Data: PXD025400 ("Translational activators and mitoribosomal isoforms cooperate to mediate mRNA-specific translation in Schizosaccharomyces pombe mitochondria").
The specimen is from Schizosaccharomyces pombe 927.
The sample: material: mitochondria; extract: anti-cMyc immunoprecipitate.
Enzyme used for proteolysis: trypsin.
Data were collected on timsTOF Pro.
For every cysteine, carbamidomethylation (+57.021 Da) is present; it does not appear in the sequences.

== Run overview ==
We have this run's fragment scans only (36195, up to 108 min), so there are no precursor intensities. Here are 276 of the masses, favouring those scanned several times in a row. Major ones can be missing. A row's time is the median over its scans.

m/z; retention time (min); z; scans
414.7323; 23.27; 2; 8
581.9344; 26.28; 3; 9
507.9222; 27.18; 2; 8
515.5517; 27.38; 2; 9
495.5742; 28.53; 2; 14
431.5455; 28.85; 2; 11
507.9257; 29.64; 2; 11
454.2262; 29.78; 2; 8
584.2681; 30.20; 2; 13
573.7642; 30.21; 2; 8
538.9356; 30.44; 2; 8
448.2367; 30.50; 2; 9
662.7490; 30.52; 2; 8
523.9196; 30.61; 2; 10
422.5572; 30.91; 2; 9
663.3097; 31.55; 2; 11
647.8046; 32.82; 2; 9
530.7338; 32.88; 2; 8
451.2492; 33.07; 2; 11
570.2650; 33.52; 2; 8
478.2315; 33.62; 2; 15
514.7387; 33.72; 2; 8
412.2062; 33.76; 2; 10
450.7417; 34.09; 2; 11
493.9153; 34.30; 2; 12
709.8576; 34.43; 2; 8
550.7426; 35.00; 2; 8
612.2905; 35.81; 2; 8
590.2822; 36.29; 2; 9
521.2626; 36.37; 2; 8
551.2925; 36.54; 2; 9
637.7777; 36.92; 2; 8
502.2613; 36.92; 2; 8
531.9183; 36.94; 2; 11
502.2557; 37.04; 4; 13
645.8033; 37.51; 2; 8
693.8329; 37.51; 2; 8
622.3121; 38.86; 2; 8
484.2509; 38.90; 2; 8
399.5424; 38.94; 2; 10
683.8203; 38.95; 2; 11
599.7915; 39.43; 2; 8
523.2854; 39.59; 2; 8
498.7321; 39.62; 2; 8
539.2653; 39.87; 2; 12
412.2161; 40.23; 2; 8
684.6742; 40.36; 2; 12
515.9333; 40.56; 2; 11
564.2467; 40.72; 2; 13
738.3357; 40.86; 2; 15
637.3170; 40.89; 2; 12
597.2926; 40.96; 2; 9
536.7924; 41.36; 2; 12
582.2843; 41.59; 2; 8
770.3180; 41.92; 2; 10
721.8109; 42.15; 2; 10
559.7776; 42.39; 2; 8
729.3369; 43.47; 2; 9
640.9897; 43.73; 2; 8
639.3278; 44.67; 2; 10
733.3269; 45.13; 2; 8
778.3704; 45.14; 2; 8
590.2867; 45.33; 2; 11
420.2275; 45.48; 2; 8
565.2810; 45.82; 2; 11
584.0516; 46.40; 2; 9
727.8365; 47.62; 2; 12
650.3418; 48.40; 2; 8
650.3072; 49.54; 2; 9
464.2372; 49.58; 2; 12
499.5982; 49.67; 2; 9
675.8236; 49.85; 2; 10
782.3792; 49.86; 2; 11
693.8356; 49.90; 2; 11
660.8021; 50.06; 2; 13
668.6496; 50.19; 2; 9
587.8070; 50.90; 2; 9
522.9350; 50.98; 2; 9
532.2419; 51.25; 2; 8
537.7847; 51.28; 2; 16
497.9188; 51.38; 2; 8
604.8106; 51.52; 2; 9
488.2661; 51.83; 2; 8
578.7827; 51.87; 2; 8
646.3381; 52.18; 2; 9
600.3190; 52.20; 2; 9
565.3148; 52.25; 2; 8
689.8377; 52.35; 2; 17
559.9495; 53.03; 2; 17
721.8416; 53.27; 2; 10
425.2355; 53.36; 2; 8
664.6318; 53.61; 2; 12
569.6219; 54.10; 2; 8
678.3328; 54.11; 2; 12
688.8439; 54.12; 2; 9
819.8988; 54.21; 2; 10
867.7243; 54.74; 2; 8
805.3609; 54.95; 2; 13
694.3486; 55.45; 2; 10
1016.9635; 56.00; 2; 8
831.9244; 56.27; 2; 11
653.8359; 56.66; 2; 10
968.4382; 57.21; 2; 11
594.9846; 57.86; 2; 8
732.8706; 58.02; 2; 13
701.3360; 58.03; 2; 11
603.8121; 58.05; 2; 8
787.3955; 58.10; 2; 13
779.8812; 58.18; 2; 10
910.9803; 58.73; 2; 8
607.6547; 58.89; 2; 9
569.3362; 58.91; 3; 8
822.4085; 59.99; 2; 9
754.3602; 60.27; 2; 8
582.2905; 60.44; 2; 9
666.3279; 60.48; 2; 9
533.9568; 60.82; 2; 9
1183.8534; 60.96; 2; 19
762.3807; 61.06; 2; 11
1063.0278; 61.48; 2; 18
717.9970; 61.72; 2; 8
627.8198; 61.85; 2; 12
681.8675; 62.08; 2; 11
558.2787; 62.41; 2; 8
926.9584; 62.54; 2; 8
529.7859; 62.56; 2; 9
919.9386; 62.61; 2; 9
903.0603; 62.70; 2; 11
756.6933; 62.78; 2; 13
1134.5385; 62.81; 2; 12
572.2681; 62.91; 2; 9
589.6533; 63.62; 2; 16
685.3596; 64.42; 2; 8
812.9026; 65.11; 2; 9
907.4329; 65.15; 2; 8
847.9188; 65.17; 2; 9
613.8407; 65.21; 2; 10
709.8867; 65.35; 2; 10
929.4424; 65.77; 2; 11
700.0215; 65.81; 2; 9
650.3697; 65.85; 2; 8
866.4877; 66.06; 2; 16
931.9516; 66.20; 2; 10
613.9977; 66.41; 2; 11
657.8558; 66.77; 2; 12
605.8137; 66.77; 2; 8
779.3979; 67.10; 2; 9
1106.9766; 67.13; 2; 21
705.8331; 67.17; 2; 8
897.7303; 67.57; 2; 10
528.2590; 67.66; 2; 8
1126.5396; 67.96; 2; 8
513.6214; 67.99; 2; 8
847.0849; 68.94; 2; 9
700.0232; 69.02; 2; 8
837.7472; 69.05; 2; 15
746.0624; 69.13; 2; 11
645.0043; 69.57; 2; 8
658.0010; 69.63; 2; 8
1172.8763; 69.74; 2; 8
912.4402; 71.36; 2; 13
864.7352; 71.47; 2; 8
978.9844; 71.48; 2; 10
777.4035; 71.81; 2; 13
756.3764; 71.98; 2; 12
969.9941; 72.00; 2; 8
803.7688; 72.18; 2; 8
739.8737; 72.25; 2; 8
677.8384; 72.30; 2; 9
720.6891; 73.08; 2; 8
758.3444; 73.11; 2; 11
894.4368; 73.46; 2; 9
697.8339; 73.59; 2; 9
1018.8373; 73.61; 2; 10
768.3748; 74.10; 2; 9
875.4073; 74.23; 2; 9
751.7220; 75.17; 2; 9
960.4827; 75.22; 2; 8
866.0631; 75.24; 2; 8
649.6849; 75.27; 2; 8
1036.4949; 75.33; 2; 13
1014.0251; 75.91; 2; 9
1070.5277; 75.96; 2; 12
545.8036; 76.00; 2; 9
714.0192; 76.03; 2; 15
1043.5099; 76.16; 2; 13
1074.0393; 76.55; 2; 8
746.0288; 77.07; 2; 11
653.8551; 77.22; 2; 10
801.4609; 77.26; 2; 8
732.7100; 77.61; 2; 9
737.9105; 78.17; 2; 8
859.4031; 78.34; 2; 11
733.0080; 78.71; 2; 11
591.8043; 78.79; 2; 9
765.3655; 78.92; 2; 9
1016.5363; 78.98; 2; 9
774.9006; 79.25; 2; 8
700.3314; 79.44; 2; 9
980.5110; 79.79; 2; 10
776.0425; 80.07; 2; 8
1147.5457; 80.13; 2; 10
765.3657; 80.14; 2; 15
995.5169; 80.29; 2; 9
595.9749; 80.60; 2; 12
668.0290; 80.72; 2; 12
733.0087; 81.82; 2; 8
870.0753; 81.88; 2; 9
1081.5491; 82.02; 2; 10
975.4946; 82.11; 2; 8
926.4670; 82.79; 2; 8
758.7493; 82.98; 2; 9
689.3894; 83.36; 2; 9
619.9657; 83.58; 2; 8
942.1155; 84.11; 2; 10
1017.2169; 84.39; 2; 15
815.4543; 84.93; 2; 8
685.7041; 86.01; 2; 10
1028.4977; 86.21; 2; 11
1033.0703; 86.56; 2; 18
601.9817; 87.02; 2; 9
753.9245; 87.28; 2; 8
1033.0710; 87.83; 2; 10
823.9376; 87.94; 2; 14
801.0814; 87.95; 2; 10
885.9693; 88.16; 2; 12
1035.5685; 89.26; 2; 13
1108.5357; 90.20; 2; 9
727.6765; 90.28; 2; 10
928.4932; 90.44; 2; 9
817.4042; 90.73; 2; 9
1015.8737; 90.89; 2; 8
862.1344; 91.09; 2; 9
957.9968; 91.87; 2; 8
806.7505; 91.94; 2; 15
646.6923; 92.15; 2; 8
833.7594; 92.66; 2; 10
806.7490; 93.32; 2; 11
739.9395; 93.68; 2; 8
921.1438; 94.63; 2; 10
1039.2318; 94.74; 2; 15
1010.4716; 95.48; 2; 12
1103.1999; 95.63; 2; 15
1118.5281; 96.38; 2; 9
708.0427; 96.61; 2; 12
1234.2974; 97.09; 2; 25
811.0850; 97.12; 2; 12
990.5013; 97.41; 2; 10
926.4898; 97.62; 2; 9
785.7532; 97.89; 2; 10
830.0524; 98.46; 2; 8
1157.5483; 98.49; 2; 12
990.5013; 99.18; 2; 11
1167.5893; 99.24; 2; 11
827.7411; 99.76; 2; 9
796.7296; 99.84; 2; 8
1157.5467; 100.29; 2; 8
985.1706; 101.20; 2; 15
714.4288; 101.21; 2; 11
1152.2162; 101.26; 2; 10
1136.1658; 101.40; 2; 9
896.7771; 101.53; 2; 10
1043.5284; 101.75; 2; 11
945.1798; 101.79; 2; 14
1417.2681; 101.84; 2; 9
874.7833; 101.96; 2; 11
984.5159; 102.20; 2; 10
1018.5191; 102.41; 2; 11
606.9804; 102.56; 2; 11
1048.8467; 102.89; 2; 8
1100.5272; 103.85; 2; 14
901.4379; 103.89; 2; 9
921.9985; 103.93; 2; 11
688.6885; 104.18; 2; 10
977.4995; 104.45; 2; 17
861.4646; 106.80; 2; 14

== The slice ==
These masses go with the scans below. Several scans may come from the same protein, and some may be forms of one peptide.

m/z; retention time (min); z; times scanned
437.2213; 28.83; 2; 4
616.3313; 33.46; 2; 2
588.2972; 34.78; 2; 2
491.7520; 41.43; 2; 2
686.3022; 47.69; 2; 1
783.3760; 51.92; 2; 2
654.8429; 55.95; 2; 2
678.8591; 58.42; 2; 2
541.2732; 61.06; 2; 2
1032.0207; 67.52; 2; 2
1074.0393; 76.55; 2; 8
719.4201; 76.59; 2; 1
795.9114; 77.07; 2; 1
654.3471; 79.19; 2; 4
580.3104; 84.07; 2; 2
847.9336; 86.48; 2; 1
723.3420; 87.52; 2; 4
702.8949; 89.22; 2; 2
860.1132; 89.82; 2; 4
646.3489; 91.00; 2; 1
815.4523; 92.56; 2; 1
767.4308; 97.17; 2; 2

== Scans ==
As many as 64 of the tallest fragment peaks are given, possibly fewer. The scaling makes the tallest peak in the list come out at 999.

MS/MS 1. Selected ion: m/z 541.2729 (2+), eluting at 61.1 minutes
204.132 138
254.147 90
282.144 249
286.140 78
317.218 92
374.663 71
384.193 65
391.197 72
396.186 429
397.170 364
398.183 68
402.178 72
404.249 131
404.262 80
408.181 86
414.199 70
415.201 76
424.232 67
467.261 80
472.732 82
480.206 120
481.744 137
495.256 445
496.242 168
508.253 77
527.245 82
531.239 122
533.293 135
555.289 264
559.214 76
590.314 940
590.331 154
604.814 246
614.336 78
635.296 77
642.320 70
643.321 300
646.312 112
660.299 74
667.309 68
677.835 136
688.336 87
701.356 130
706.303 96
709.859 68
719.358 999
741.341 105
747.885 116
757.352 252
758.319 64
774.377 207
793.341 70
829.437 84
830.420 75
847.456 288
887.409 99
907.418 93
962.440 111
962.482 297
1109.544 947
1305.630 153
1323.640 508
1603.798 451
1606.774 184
Annotation: -
Candidates, best first: no peptide assigned

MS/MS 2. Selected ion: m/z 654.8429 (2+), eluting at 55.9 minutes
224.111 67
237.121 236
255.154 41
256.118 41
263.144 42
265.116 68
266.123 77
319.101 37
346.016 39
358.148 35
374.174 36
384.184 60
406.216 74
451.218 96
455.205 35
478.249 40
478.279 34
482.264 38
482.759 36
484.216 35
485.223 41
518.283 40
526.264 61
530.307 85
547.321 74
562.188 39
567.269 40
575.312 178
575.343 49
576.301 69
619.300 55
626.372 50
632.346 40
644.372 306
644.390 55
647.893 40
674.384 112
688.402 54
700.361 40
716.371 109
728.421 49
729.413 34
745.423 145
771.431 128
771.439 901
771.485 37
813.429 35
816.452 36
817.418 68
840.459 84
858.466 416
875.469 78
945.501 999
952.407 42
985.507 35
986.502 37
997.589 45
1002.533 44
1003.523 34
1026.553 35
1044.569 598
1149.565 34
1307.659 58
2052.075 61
Annotation: y5+ 575.312 | y6+ +V 674.384 | y7+ +P 771.439 | y8+ +S 858.466 | y9+ +S 945.501 | y10+ +V 1044.569 | b2+ +TY 265.116 | b4+ +VS 451.218 | y8-H2O+ 840.459 | y10-H2O+ 1026.553 | a2+ 237.121
Candidates, best first:
1) TYVSSPVGITER | 99%
Source protein: Eukaryotic translation initiation factor 3 subunit F (eif3f, O43060)
Likely interfering peptide: ASM[Oxidation]QETPWTIK, 2+, precursor 654.32. Ions: y4+ 547.321 | y5+ 644.372 | y6+ 745.423 | y9+ 1149.565

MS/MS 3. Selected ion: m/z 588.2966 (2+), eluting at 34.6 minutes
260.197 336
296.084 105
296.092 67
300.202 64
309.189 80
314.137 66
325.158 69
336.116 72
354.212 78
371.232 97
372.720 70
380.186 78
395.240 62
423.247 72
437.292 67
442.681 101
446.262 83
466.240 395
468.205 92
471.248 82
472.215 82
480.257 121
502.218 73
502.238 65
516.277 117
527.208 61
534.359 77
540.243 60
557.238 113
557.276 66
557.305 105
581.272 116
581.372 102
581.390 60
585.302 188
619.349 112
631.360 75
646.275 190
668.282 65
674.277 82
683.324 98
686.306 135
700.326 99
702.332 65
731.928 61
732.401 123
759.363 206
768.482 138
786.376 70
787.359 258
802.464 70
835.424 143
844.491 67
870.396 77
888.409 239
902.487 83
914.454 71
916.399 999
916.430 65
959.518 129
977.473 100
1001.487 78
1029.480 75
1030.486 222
Annotation: y2+ +IK 260.197 | y5+ +EIE 631.360 | y7+ +GR 844.491 | y8+ +D 959.518 | y8++ 480.257 | b6+ 674.277 | b7+ +I 787.359 | b8+ +E 916.399 | b9+ +I 1029.480 | y3-H2O+ 371.232 | y8-H2O++ 471.248 | a6+ 646.275 | a7+ 759.363 | a8+ 888.409 | a9+ 1001.487
Candidates, best first:
1) SEDGREIEIK | 99%
Source protein: Eukaryotic translation initiation factor 3 subunit F (eif3f, O43060)

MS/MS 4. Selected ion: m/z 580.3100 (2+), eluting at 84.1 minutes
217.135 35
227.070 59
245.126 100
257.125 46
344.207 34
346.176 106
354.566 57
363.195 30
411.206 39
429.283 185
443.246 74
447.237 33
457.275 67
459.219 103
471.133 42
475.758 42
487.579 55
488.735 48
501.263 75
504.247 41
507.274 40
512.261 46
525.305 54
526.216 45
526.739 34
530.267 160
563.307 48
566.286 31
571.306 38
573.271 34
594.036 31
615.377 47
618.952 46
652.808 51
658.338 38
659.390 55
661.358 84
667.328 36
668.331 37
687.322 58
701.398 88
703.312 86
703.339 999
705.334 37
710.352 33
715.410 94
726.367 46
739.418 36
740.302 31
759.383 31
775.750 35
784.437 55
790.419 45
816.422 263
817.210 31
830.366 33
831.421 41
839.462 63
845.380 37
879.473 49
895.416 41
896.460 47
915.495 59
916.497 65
Annotation: y2+ +TH 257.125 | y4+ +TT 459.219 | y6+ +PF 703.339 | y7+ +L 816.422 | y8+ +V 915.495 | b2+ +FP 245.126 | b4+ +VL 457.275 | b6+ +PF 701.398 | b7-H2O+ 784.437 | a2+ 217.135 | a4+ 429.283 | p-H2O++ 571.306 | PFT internal 346.176 | y8+ 13C 916.497
Candidates, best first:
1) FPVLPFTTTH | 99%
Source protein: 5-aminolevulinate synthase, mitochondrial (hem1, O14092)

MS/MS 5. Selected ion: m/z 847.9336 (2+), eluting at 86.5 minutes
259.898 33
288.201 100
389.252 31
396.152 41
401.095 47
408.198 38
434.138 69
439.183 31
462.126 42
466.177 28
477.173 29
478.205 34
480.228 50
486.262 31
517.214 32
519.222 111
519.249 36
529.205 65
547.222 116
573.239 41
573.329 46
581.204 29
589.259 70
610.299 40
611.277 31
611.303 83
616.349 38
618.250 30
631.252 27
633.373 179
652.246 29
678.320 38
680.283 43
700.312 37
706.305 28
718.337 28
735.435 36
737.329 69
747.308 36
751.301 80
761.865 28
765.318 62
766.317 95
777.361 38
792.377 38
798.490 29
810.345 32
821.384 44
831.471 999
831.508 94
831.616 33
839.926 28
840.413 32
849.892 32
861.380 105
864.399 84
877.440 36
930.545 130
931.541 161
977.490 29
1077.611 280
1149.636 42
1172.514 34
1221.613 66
Annotation: y2+ +IR 288.201 | y3+ +T 389.252 | y5+ +PF 633.373 | y7+ +PT 831.471 | y8+ +V 930.545 | y9+ +F 1077.611 | b5+ 547.222 | b6+ +A 618.250 | b7+ +F 765.318 | b8+ +V 864.399 | y5-NH3+ 616.349 | b5-H2O+ 529.205 | b7-H2O+ 747.308 | a5+ 519.222 | a7+ 737.329 | ADSC internal 434.138 | SCAF internal 466.177
Candidates, best first:
1) LADSCAFVPTPFTIR | 99%
Source protein: Eukaryotic translation initiation factor 3 subunit F (eif3f, O43060)

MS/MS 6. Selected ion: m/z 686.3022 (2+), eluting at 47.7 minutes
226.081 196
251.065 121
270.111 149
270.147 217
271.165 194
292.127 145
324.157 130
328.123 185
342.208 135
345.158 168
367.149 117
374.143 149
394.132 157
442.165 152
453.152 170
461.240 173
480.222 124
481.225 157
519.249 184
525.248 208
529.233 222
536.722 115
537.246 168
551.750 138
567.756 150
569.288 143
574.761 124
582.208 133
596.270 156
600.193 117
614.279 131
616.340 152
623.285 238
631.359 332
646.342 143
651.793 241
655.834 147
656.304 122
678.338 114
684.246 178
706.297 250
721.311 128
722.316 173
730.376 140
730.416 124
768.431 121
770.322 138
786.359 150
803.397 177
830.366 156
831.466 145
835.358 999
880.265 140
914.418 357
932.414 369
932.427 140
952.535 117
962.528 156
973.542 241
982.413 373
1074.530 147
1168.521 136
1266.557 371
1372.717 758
Annotation: y4+ 519.249 | y6+ +SD 721.311 | y7+ +N 835.358 | y8+ +F 982.413 | b5+ 537.246 | b3-NH3+ 226.081
Candidates, best first:
1) GNAFFNSDTNER | 90%
Source protein: 1,3-beta-glucanosyltransferase gas5 (gas5, O13692)

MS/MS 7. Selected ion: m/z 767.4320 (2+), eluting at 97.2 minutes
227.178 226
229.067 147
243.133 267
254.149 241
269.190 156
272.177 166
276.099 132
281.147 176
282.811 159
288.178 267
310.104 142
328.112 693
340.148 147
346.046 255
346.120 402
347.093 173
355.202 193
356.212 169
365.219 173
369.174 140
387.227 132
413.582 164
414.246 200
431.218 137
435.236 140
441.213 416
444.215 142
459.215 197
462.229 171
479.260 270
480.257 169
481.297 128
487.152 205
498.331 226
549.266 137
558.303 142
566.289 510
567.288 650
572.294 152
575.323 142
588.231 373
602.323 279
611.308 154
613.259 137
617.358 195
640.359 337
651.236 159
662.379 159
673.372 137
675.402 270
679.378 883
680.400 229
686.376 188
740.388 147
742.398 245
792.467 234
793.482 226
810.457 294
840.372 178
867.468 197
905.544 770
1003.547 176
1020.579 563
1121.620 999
Annotation: y3+ +FAK 365.219 | y4+ +N 479.260 | y5+ +S 566.289 | y6+ +L 679.378 | y7+ +L 792.467 | y8+ +L 905.544 | y9+ +D 1020.579 | y10+ +T 1121.620 | b7+ 742.398 | y4-NH3+ 462.229 | y5-NH3+ 549.266 | y9-NH3+ 1003.547 | y12-H2O++ 673.372 | b6-H2O+ 611.308
Candidates, best first:
1) GILETDLLLSNFAK | 99%
Source protein: Succinate dehydrogenase assembly factor 2, mitochondrial (emi5, Q10440)

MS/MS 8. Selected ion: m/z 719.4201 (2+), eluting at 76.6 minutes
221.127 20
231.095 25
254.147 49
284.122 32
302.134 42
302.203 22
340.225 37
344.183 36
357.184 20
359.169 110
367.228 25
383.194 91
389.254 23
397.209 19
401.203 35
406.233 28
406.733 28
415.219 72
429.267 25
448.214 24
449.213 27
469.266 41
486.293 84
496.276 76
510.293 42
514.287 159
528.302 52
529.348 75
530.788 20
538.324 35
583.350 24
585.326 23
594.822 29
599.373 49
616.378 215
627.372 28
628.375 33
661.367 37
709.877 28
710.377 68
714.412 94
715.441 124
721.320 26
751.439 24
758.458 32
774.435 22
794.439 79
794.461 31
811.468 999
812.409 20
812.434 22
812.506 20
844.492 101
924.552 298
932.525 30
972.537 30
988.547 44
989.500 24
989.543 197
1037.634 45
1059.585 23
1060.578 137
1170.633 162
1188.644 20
Annotation: y3+ +TLR 389.254 | y6+ +PVE 714.412 | y7+ +P 811.468 | y7++ 406.233 | y8+ +L 924.552 | y9+ +I 1037.634 | b4+ 401.203 | b5+ +I 514.287 | b6+ +L 627.372 | y7-NH3+ 794.439 | y12-NH3++ 661.367 | b3-H2O+ 254.147 | b4-H2O+ 383.194 | b5-H2O+ 496.276 | a5+ 486.293 | a6+ 599.373 | ATE-H2O internal 284.122 | ATE internal 302.134 | TEI internal 344.183 | ATEI internal 415.219 | y7++ 13C 406.733
Candidates, best first:
1) VATEILPPVETLR | 90%
Source protein: Pumilio domain-containing protein C56F2.08c (SPBC56F2.08c, O60059)

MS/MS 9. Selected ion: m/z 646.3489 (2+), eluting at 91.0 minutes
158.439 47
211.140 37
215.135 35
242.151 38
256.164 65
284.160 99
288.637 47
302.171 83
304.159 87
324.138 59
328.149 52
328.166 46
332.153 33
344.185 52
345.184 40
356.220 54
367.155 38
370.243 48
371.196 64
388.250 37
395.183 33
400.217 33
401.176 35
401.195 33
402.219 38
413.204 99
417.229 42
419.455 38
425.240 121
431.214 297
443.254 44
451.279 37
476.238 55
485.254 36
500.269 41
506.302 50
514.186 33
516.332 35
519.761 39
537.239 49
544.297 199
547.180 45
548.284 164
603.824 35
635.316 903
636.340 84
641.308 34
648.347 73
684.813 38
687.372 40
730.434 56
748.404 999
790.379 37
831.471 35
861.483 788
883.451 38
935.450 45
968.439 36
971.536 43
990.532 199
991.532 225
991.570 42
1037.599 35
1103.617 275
Annotation: y2+ +ER 304.159 | y4+ +MI 548.284 | y5+ +S 635.316 | y6+ +L 748.404 | y7+ +L 861.483 | y8+ +E 990.532 | y9+ +L 1103.617 | b3+ +STL 302.171 | b4+ +E 431.214 | b5+ +L 544.297 | y3-NH3+ 400.217 | b3-H2O+ 284.160 | b4-H2O+ 413.204 | LEL internal 356.220 | y8+ 13C 991.532
Candidates, best first:
1) STLELLSMIER | 99%
Source protein: Eukaryotic translation initiation factor 3 subunit F (eif3f, O43060)

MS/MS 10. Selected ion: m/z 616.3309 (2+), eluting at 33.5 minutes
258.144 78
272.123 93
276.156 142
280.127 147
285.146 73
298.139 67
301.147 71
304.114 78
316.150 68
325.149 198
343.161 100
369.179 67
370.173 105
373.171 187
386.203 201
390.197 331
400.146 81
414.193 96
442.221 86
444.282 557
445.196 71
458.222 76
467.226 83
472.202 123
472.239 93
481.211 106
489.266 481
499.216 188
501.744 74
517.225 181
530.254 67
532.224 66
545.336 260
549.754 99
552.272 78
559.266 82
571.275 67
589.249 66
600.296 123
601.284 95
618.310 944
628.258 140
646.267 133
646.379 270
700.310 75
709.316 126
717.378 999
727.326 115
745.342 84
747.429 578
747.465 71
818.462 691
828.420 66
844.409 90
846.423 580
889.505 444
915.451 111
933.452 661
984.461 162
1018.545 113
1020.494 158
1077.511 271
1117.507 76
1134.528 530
Annotation: y4+ 444.282 | y5+ +T 545.336 | y6+ +T 646.379 | y7+ +T 747.429 | y8+ +A 818.462 | y9+ +A 889.505 | y10+ +E 1018.545 | b4+ 343.161 | b5+ +A 414.193 | b4-H2O+ 325.149 | b6-H2O+ 467.226 | a5+ 386.203 | AAE internal 272.123 | EAAT internal 373.171
Candidates, best first:
1) AAAEAATTTPVTK | 99%
Source protein: 5-aminolevulinate synthase, mitochondrial (hem1, O14092)
Likely interfering peptide: VGGSSEVEVNEK, 2+, precursor 617.30. Ions: y2+ 276.156 | y3+ 390.197 | y4+ 489.266 | b6+ 517.225 | y5+ 618.310 | y6+ 717.378 | b8+ 745.342 | b9+ 844.409 | y7+ 846.423 | y8+ 933.452 | y9+ 1020.494 | y10+ 1077.511 | y11+ 1134.528

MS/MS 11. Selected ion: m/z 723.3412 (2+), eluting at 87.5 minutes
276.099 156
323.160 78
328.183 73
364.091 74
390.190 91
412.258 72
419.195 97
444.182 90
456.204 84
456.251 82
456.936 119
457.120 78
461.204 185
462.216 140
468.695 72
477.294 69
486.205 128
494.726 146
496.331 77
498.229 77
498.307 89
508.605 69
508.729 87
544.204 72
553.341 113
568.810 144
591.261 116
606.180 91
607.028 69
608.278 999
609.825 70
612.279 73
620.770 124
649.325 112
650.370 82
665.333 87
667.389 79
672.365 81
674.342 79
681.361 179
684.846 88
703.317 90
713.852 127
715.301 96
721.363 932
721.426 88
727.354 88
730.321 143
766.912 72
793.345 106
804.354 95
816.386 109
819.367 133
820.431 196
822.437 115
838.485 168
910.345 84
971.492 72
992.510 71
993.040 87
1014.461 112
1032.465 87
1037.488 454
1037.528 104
Annotation: -
Candidates, best first: unassigned

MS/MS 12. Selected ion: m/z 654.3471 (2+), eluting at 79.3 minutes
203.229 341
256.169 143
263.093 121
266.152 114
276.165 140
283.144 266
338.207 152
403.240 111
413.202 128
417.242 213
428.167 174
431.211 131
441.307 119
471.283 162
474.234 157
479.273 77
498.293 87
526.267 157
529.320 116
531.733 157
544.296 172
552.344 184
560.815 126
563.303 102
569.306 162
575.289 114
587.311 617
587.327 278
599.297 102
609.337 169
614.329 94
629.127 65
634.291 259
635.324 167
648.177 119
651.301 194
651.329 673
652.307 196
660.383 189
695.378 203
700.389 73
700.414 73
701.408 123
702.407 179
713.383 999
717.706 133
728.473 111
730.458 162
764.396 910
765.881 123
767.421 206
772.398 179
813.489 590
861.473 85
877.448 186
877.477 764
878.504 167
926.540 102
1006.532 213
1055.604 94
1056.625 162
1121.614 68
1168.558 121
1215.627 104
Against scan 9, the neutral mass is about 16.00 Da heavier. The peaks in common include scan 9's b4+ and b5+. Moved by the same mass: that scan's y5+ to 651.301, y6+ to 764.396, y7+ to 877.477, y8+ to 1006.532.
Annotation: y3+ +IER 417.242 | y5+ +SM[Oxidation] 651.301 | y6+ +L 764.396 | y7+ +L 877.477 | y8+ +E 1006.532 | b4+ 431.211 | b5+ +L 544.296 | y5-CH4SO+ 587.311 | y5-NH3+ 634.291 | y9-CH4SO+ 1055.604 | b4-H2O+ 413.202
Candidates, best first:
1) STLELLSM[Oxidation]IER | 99%
Source protein: Eukaryotic translation initiation factor 3 subunit F (eif3f, O43060)

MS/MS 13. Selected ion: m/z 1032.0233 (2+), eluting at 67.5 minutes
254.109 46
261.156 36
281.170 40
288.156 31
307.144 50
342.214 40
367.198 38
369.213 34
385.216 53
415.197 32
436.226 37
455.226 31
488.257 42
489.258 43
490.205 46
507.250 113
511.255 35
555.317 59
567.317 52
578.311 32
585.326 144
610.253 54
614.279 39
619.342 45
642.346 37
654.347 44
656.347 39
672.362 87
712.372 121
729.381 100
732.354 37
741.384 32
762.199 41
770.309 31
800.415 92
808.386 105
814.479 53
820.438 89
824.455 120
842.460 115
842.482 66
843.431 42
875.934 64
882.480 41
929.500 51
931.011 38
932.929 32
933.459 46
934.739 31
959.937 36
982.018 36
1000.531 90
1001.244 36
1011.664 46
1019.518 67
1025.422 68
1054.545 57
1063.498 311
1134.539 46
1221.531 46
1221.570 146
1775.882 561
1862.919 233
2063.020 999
Annotation: y5+ 507.250 | y8+ +SVD 808.386 | y11+ +PSA 1063.498 | y12+ +A 1134.539 | y13+ +S 1221.570 | y19+ 1775.882 | y20+ +S 1862.919 | b3+ +SIS 288.156 | b6+ +PSL 585.326 | b7+ +S 672.362 | b8+ +G 729.381 | b9+ +I 842.460 | b10+ +S 929.500 | b11+ +A 1000.531 | b4-H2O+ 367.198 | b6-H2O+ 567.317 | b7-H2O+ 654.347 | b9-H2O+ 824.455 | p+ 2063.020 | ISAP internal 369.213 | PSLSGI internal 555.317
Candidates, best first:
1) SISPSLSGISAPSASVDSSASR | 90%
Source protein: Pumilio domain-containing protein C56F2.08c (SPBC56F2.08c, O60059)

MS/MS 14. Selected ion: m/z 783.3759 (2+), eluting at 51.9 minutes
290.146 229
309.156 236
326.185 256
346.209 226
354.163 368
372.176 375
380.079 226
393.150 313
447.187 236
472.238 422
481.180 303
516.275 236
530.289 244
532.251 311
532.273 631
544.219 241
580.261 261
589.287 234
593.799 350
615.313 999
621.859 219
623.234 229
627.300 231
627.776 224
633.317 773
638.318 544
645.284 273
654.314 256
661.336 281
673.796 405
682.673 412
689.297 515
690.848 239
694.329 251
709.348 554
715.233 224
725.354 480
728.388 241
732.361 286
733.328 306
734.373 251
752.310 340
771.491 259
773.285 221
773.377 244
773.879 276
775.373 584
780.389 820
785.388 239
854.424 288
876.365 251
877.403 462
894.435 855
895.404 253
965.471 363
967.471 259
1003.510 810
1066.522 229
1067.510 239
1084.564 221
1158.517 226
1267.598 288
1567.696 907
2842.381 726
Annotation: y5+ 638.318 | y6+ +A 709.348 | y7+ +A 780.389 | y8+ +N 894.435 | y9+ +A 965.471 | y10+ +T 1066.522 | b3+ +ELE 372.176 | y8-NH3+ 877.403 | y11-NH3++ 589.287 | b3-H2O+ 354.163 | b6-H2O+ 654.314 | LEQT internal 472.238
Candidates, best first:
1) ELEQTANAAFEQSK | 99%
Source protein: Transcription factor pcr1 (pcr1, Q09926)

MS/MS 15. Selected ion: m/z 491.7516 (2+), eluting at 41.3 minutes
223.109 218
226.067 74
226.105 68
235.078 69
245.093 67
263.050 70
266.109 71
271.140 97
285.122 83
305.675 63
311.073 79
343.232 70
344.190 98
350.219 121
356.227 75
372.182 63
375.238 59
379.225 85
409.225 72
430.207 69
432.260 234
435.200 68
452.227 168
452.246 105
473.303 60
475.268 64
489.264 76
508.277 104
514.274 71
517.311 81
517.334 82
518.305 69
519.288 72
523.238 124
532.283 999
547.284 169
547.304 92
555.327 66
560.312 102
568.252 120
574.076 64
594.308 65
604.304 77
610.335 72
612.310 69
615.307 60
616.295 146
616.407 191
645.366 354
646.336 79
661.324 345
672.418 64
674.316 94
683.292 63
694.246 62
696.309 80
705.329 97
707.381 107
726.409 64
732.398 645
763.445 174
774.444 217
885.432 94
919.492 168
Annotation: y4+ 475.268 | y5+ +G 532.283 | y6+ +I 645.366 | y7+ +S 732.398 | y3-NH3+ 344.190 | y5-H2O+ 514.274 | a2+ 223.109 | GNV internal 271.140
Candidates, best first:
1) SYSIGNVSR | 99%
Source protein: UPF0651 protein P31B10.02, mitochondrial (SPCP31B10.02, Q9USH2)

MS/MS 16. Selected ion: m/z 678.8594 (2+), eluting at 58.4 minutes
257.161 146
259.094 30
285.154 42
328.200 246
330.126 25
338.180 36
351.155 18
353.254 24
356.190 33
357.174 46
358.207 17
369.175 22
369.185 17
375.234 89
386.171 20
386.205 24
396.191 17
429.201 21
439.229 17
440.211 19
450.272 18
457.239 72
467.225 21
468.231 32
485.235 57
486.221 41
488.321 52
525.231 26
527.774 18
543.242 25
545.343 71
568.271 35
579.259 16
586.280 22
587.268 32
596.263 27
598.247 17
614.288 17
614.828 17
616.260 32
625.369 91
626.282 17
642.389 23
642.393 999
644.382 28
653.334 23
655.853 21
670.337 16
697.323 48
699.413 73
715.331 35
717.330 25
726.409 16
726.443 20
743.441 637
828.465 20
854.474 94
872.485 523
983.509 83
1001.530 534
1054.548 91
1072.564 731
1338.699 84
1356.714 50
Annotation: y3+ +LSR 375.234 | y4+ +L 488.321 | y5+ +G 545.343 | y6+ +P 642.393 | y7+ +T 743.441 | y8+ +E 872.485 | y9+ +E 1001.530 | y10+ +A 1072.564 | y12++ +GV 614.828 | b4+ 285.154 | b5+ +A 356.190 | b6+ +E 485.235 | b7+ +E 614.288 | b8+ +T 715.331 | y3-NH3+ 358.207 | y6-NH3+ 625.369 | y7-NH3+ 726.409 | y8-H2O+ 854.474 | y9-H2O+ 983.509 | y10-H2O+ 1054.548 | y10-H2O++ 527.774 | b5-H2O+ 338.180 | b6-H2O+ 467.225 | b7-H2O+ 596.263 | b8-H2O+ 697.323 | a4+ 257.161 | a5+ 328.200 | a6+ 457.239 | a7+ 586.280 | p-NH3++ 670.337 | p+ 1356.714 | EE internal 259.094 | GVAE internal 357.174 | VAEE internal 429.201
Candidates, best first:
1) GAGVAEETPGLLSR | 99%
Source protein: 5-aminolevulinate synthase, mitochondrial (hem1, O14092)

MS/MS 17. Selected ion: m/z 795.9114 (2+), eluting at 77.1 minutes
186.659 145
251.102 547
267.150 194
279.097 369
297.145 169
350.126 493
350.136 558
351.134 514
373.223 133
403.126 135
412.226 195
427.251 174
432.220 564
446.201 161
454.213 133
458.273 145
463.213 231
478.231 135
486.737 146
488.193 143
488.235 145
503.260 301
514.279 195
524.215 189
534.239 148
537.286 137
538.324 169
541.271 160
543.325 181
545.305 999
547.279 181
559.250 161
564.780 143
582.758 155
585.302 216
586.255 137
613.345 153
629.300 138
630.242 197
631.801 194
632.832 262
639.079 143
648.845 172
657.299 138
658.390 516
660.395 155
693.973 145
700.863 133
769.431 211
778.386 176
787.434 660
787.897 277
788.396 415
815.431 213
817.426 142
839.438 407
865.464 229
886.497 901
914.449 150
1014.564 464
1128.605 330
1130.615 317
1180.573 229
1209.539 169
Annotation: y3+ +QER 432.220 | y4+ +L 545.305 | y5+ +I 658.390 | y6+ +E 787.434 | y7+ +V 886.497 | y8+ +Q 1014.564 | y9+ +N 1128.605 | b2+ +DY 279.097 | b3+ +A 350.136 | b4+ +L 463.213 | y6-H2O+ 769.431 | b5-H2O+ 559.250 | a2+ 251.102
Candidates, best first:
1) DYALNQVEILQER | 99%
Source protein: Tip elongation protein 1 (tip1, P79065)

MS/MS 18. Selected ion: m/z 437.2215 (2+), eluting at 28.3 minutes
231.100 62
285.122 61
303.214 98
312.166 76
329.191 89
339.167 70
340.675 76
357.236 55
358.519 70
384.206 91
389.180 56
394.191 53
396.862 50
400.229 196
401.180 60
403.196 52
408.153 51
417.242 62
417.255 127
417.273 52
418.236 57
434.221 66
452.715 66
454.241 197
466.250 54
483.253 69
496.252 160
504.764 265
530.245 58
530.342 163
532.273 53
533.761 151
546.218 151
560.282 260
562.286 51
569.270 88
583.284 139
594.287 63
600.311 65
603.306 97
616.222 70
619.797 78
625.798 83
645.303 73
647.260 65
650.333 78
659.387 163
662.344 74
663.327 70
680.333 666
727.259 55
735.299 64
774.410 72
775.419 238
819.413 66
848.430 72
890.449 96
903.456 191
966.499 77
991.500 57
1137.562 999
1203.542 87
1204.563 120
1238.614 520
Annotation: -
Candidates, best first: unknown

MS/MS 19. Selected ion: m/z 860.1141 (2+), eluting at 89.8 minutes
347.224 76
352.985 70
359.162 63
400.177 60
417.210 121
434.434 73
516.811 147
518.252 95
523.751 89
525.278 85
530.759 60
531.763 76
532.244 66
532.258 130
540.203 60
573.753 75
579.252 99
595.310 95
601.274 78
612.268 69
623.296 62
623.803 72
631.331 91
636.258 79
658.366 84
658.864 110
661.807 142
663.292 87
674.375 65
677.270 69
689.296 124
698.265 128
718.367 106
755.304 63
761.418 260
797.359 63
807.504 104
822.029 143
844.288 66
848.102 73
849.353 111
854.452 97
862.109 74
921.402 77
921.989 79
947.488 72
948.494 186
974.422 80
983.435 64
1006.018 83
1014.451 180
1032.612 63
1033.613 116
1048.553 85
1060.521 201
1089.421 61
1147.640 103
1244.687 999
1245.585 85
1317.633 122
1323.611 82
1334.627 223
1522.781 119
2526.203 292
Annotation: -
Candidates, best first: none found

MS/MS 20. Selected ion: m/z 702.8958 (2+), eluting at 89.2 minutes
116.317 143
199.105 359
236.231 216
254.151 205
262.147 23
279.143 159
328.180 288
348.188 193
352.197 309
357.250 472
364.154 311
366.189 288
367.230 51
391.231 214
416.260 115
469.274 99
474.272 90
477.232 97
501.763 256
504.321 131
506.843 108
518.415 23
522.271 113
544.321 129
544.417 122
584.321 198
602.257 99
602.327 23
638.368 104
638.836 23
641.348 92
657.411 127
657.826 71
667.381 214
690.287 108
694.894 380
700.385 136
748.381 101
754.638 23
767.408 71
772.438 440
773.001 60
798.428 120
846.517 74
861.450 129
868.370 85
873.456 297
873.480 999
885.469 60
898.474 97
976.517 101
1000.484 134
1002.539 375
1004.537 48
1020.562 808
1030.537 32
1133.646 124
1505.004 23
Annotation: y3+ +QLR 416.260 | y4+ +Q 544.321 | y5+ +L 657.411 | y6+ +D 772.438 | y7+ +T 873.480 | y8+ +F 1020.562 | y9+ +L 1133.646 | b7+ 748.381 | y8-H2O+ 1002.539 | y8-H2O++ 501.763 | y10-NH3++ 602.327 | b3-H2O+ 254.151 | b4-H2O+ 367.230 | FTD internal 364.154
Candidates, best first:
1) LASLFTDLQQLR | 99%
Source protein: Eukaryotic translation initiation factor 3 subunit F (eif3f, O43060)

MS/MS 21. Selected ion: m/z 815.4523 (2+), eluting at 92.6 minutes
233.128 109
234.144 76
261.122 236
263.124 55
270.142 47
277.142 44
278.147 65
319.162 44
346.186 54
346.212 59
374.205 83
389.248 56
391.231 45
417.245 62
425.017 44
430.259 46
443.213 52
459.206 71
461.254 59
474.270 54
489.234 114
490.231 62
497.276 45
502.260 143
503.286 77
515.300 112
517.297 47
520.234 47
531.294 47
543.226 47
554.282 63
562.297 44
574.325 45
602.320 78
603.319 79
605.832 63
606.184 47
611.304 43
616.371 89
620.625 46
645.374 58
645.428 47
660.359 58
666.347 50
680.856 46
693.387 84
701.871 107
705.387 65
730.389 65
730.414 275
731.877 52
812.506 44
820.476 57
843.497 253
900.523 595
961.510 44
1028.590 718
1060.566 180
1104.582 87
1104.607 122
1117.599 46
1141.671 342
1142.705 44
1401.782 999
Annotation: y3+ +TIR 389.248 | y4+ +N 503.286 | y5+ +I 616.371 | y6+ +N 730.414 | y7+ +L 843.497 | y8+ +G 900.523 | y9+ +Q 1028.590 | y10+ +L 1141.671 | y12+ +PY 1401.782 | b4+ 489.234 | b5+ +L 602.320 | b6+ +Q 730.389 | a5+ 574.325 | PY-CO internal 233.128 | PY internal 261.122 | LPY internal 374.205
Candidates, best first:
1) DLPYLQGLNINTIR | 99%
Source protein: 1,3-beta-glucanosyltransferase gas5 (gas5, O13692)

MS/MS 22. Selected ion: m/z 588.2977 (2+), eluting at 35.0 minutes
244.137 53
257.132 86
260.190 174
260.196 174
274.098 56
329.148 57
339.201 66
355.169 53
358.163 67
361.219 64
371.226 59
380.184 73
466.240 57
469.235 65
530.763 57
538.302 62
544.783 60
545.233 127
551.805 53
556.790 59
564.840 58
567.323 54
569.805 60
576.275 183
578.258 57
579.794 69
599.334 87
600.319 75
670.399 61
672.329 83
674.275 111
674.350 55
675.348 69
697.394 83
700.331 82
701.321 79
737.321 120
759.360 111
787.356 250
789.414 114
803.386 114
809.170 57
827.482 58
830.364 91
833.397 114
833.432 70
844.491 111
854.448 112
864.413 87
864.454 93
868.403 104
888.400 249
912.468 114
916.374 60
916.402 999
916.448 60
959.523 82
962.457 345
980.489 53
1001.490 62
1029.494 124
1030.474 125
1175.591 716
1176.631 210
Same precursor as scan 3 and at about the same time. The peaks in common include that scan's b6+, b7+, b8+, b9+, y2+, y7+ and y8+.
Annotation: y2+ +IK 260.196 | y7+ 844.491 | y8+ +D 959.523 | y9++ +E 544.783 | b5+ 545.233 | b6+ +E 674.275 | b7+ +I 787.356 | b8+ +E 916.402 | b9+ +I 1029.494 | y3-H2O+ 371.226 | a7+ 759.360 | a9+ 1001.490 | p-NH3++ 579.794 | p+ 1175.591
Candidates, best first:
1) SEDGREIEIK | 99%
Source protein: Eukaryotic translation initiation factor 3 subunit F (eif3f, O43060)

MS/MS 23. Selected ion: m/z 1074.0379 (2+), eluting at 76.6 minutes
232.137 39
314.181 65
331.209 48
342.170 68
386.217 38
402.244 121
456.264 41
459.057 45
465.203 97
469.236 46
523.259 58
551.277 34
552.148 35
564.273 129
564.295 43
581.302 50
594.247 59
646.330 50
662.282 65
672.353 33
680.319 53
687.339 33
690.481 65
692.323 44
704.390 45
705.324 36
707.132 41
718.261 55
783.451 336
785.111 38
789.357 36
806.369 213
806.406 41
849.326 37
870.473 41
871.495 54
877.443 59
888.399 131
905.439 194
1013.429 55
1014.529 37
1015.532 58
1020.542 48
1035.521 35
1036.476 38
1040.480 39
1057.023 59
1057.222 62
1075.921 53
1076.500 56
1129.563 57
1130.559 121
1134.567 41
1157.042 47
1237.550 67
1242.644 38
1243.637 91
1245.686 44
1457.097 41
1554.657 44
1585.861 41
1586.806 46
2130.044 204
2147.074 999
Annotation: y2+ +GR 232.137 | y3+ +V 331.209 | y4+ +A 402.244 | y8+ 783.451 | y9+ +S 870.473 | y11+ +GS 1014.529 | y12+ +D 1129.563 | y13+ +I 1242.644 | b4+ 465.203 | b5+ +V 564.273 | b6+ +Q 692.323 | b7+ +N 806.369 | b8+ +V 905.439 | y3-NH3+ 314.181 | b8-NH3+ 888.399 | a8+ 877.443 | p+ 2147.074
Candidates, best first:
1) VSDYVQNVIDGSSPANVAVGR | 99%
Source protein: Eukaryotic translation initiation factor 3 subunit F (eif3f, O43060)

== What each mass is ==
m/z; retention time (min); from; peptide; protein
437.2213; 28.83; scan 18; unknown; -
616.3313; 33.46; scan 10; AAAEAATTTPVTK; hem1
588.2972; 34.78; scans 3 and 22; SEDGREIEIK; eif3f
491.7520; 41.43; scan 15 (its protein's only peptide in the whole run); SYSIGNVSR; SPCP31B10.02 (rests on one peptide)
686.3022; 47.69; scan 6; GNAFFNSDTNER; gas5
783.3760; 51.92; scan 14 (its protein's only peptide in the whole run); ELEQTANAAFEQSK; pcr1 (rests on one peptide)
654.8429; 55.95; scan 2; TYVSSPVGITER; eif3f
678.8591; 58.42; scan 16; GAGVAEETPGLLSR; hem1
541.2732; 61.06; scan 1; unknown; -
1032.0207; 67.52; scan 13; SISPSLSGISAPSASVDSSASR; SPBC56F2.08c
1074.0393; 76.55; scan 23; VSDYVQNVIDGSSPANVAVGR; eif3f
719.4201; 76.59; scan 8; VATEILPPVETLR; SPBC56F2.08c
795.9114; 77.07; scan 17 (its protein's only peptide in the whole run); DYALNQVEILQER; tip1 (rests on one peptide)
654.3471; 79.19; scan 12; STLELLSM[Oxidation]IER; eif3f
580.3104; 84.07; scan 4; FPVLPFTTTH; hem1
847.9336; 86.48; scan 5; LADSCAFVPTPFTIR; eif3f
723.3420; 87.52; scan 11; unknown; -
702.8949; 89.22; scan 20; LASLFTDLQQLR; eif3f
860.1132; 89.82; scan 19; unknown; -
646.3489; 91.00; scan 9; STLELLSMIER; eif3f
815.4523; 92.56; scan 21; DLPYLQGLNINTIR; gas5
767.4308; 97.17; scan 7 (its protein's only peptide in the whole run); GILETDLLLSNFAK; emi5 (rests on one peptide)

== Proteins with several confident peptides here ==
- Scans 2, 3, 5, 9, 12, 20, 22 and 23: 6 peptides of Eukaryotic translation initiation factor 3 subunit F (eif3f, O43060). These scans cover residues 56-65, 158-184, 206-217 and 219-250 of its 302 residues.
- Scans 4, 10 and 16: 3 peptides of 5-aminolevulinate synthase, mitochondrial (hem1, O14092). These scans cover residues 97-109, 354-367 and 549-558 of its 558 residues.
- Scans 6 and 21: 2 peptides of 1,3-beta-glucanosyltransferase gas5 (gas5, O13692). These scans cover residues 33-44 and 73-86 of its 510 residues.
- Scans 8 and 13: 2 peptides of Pumilio domain-containing protein C56F2.08c (SPBC56F2.08c, O60059). These scans cover residues 147-159 and 484-505 of its 661 residues.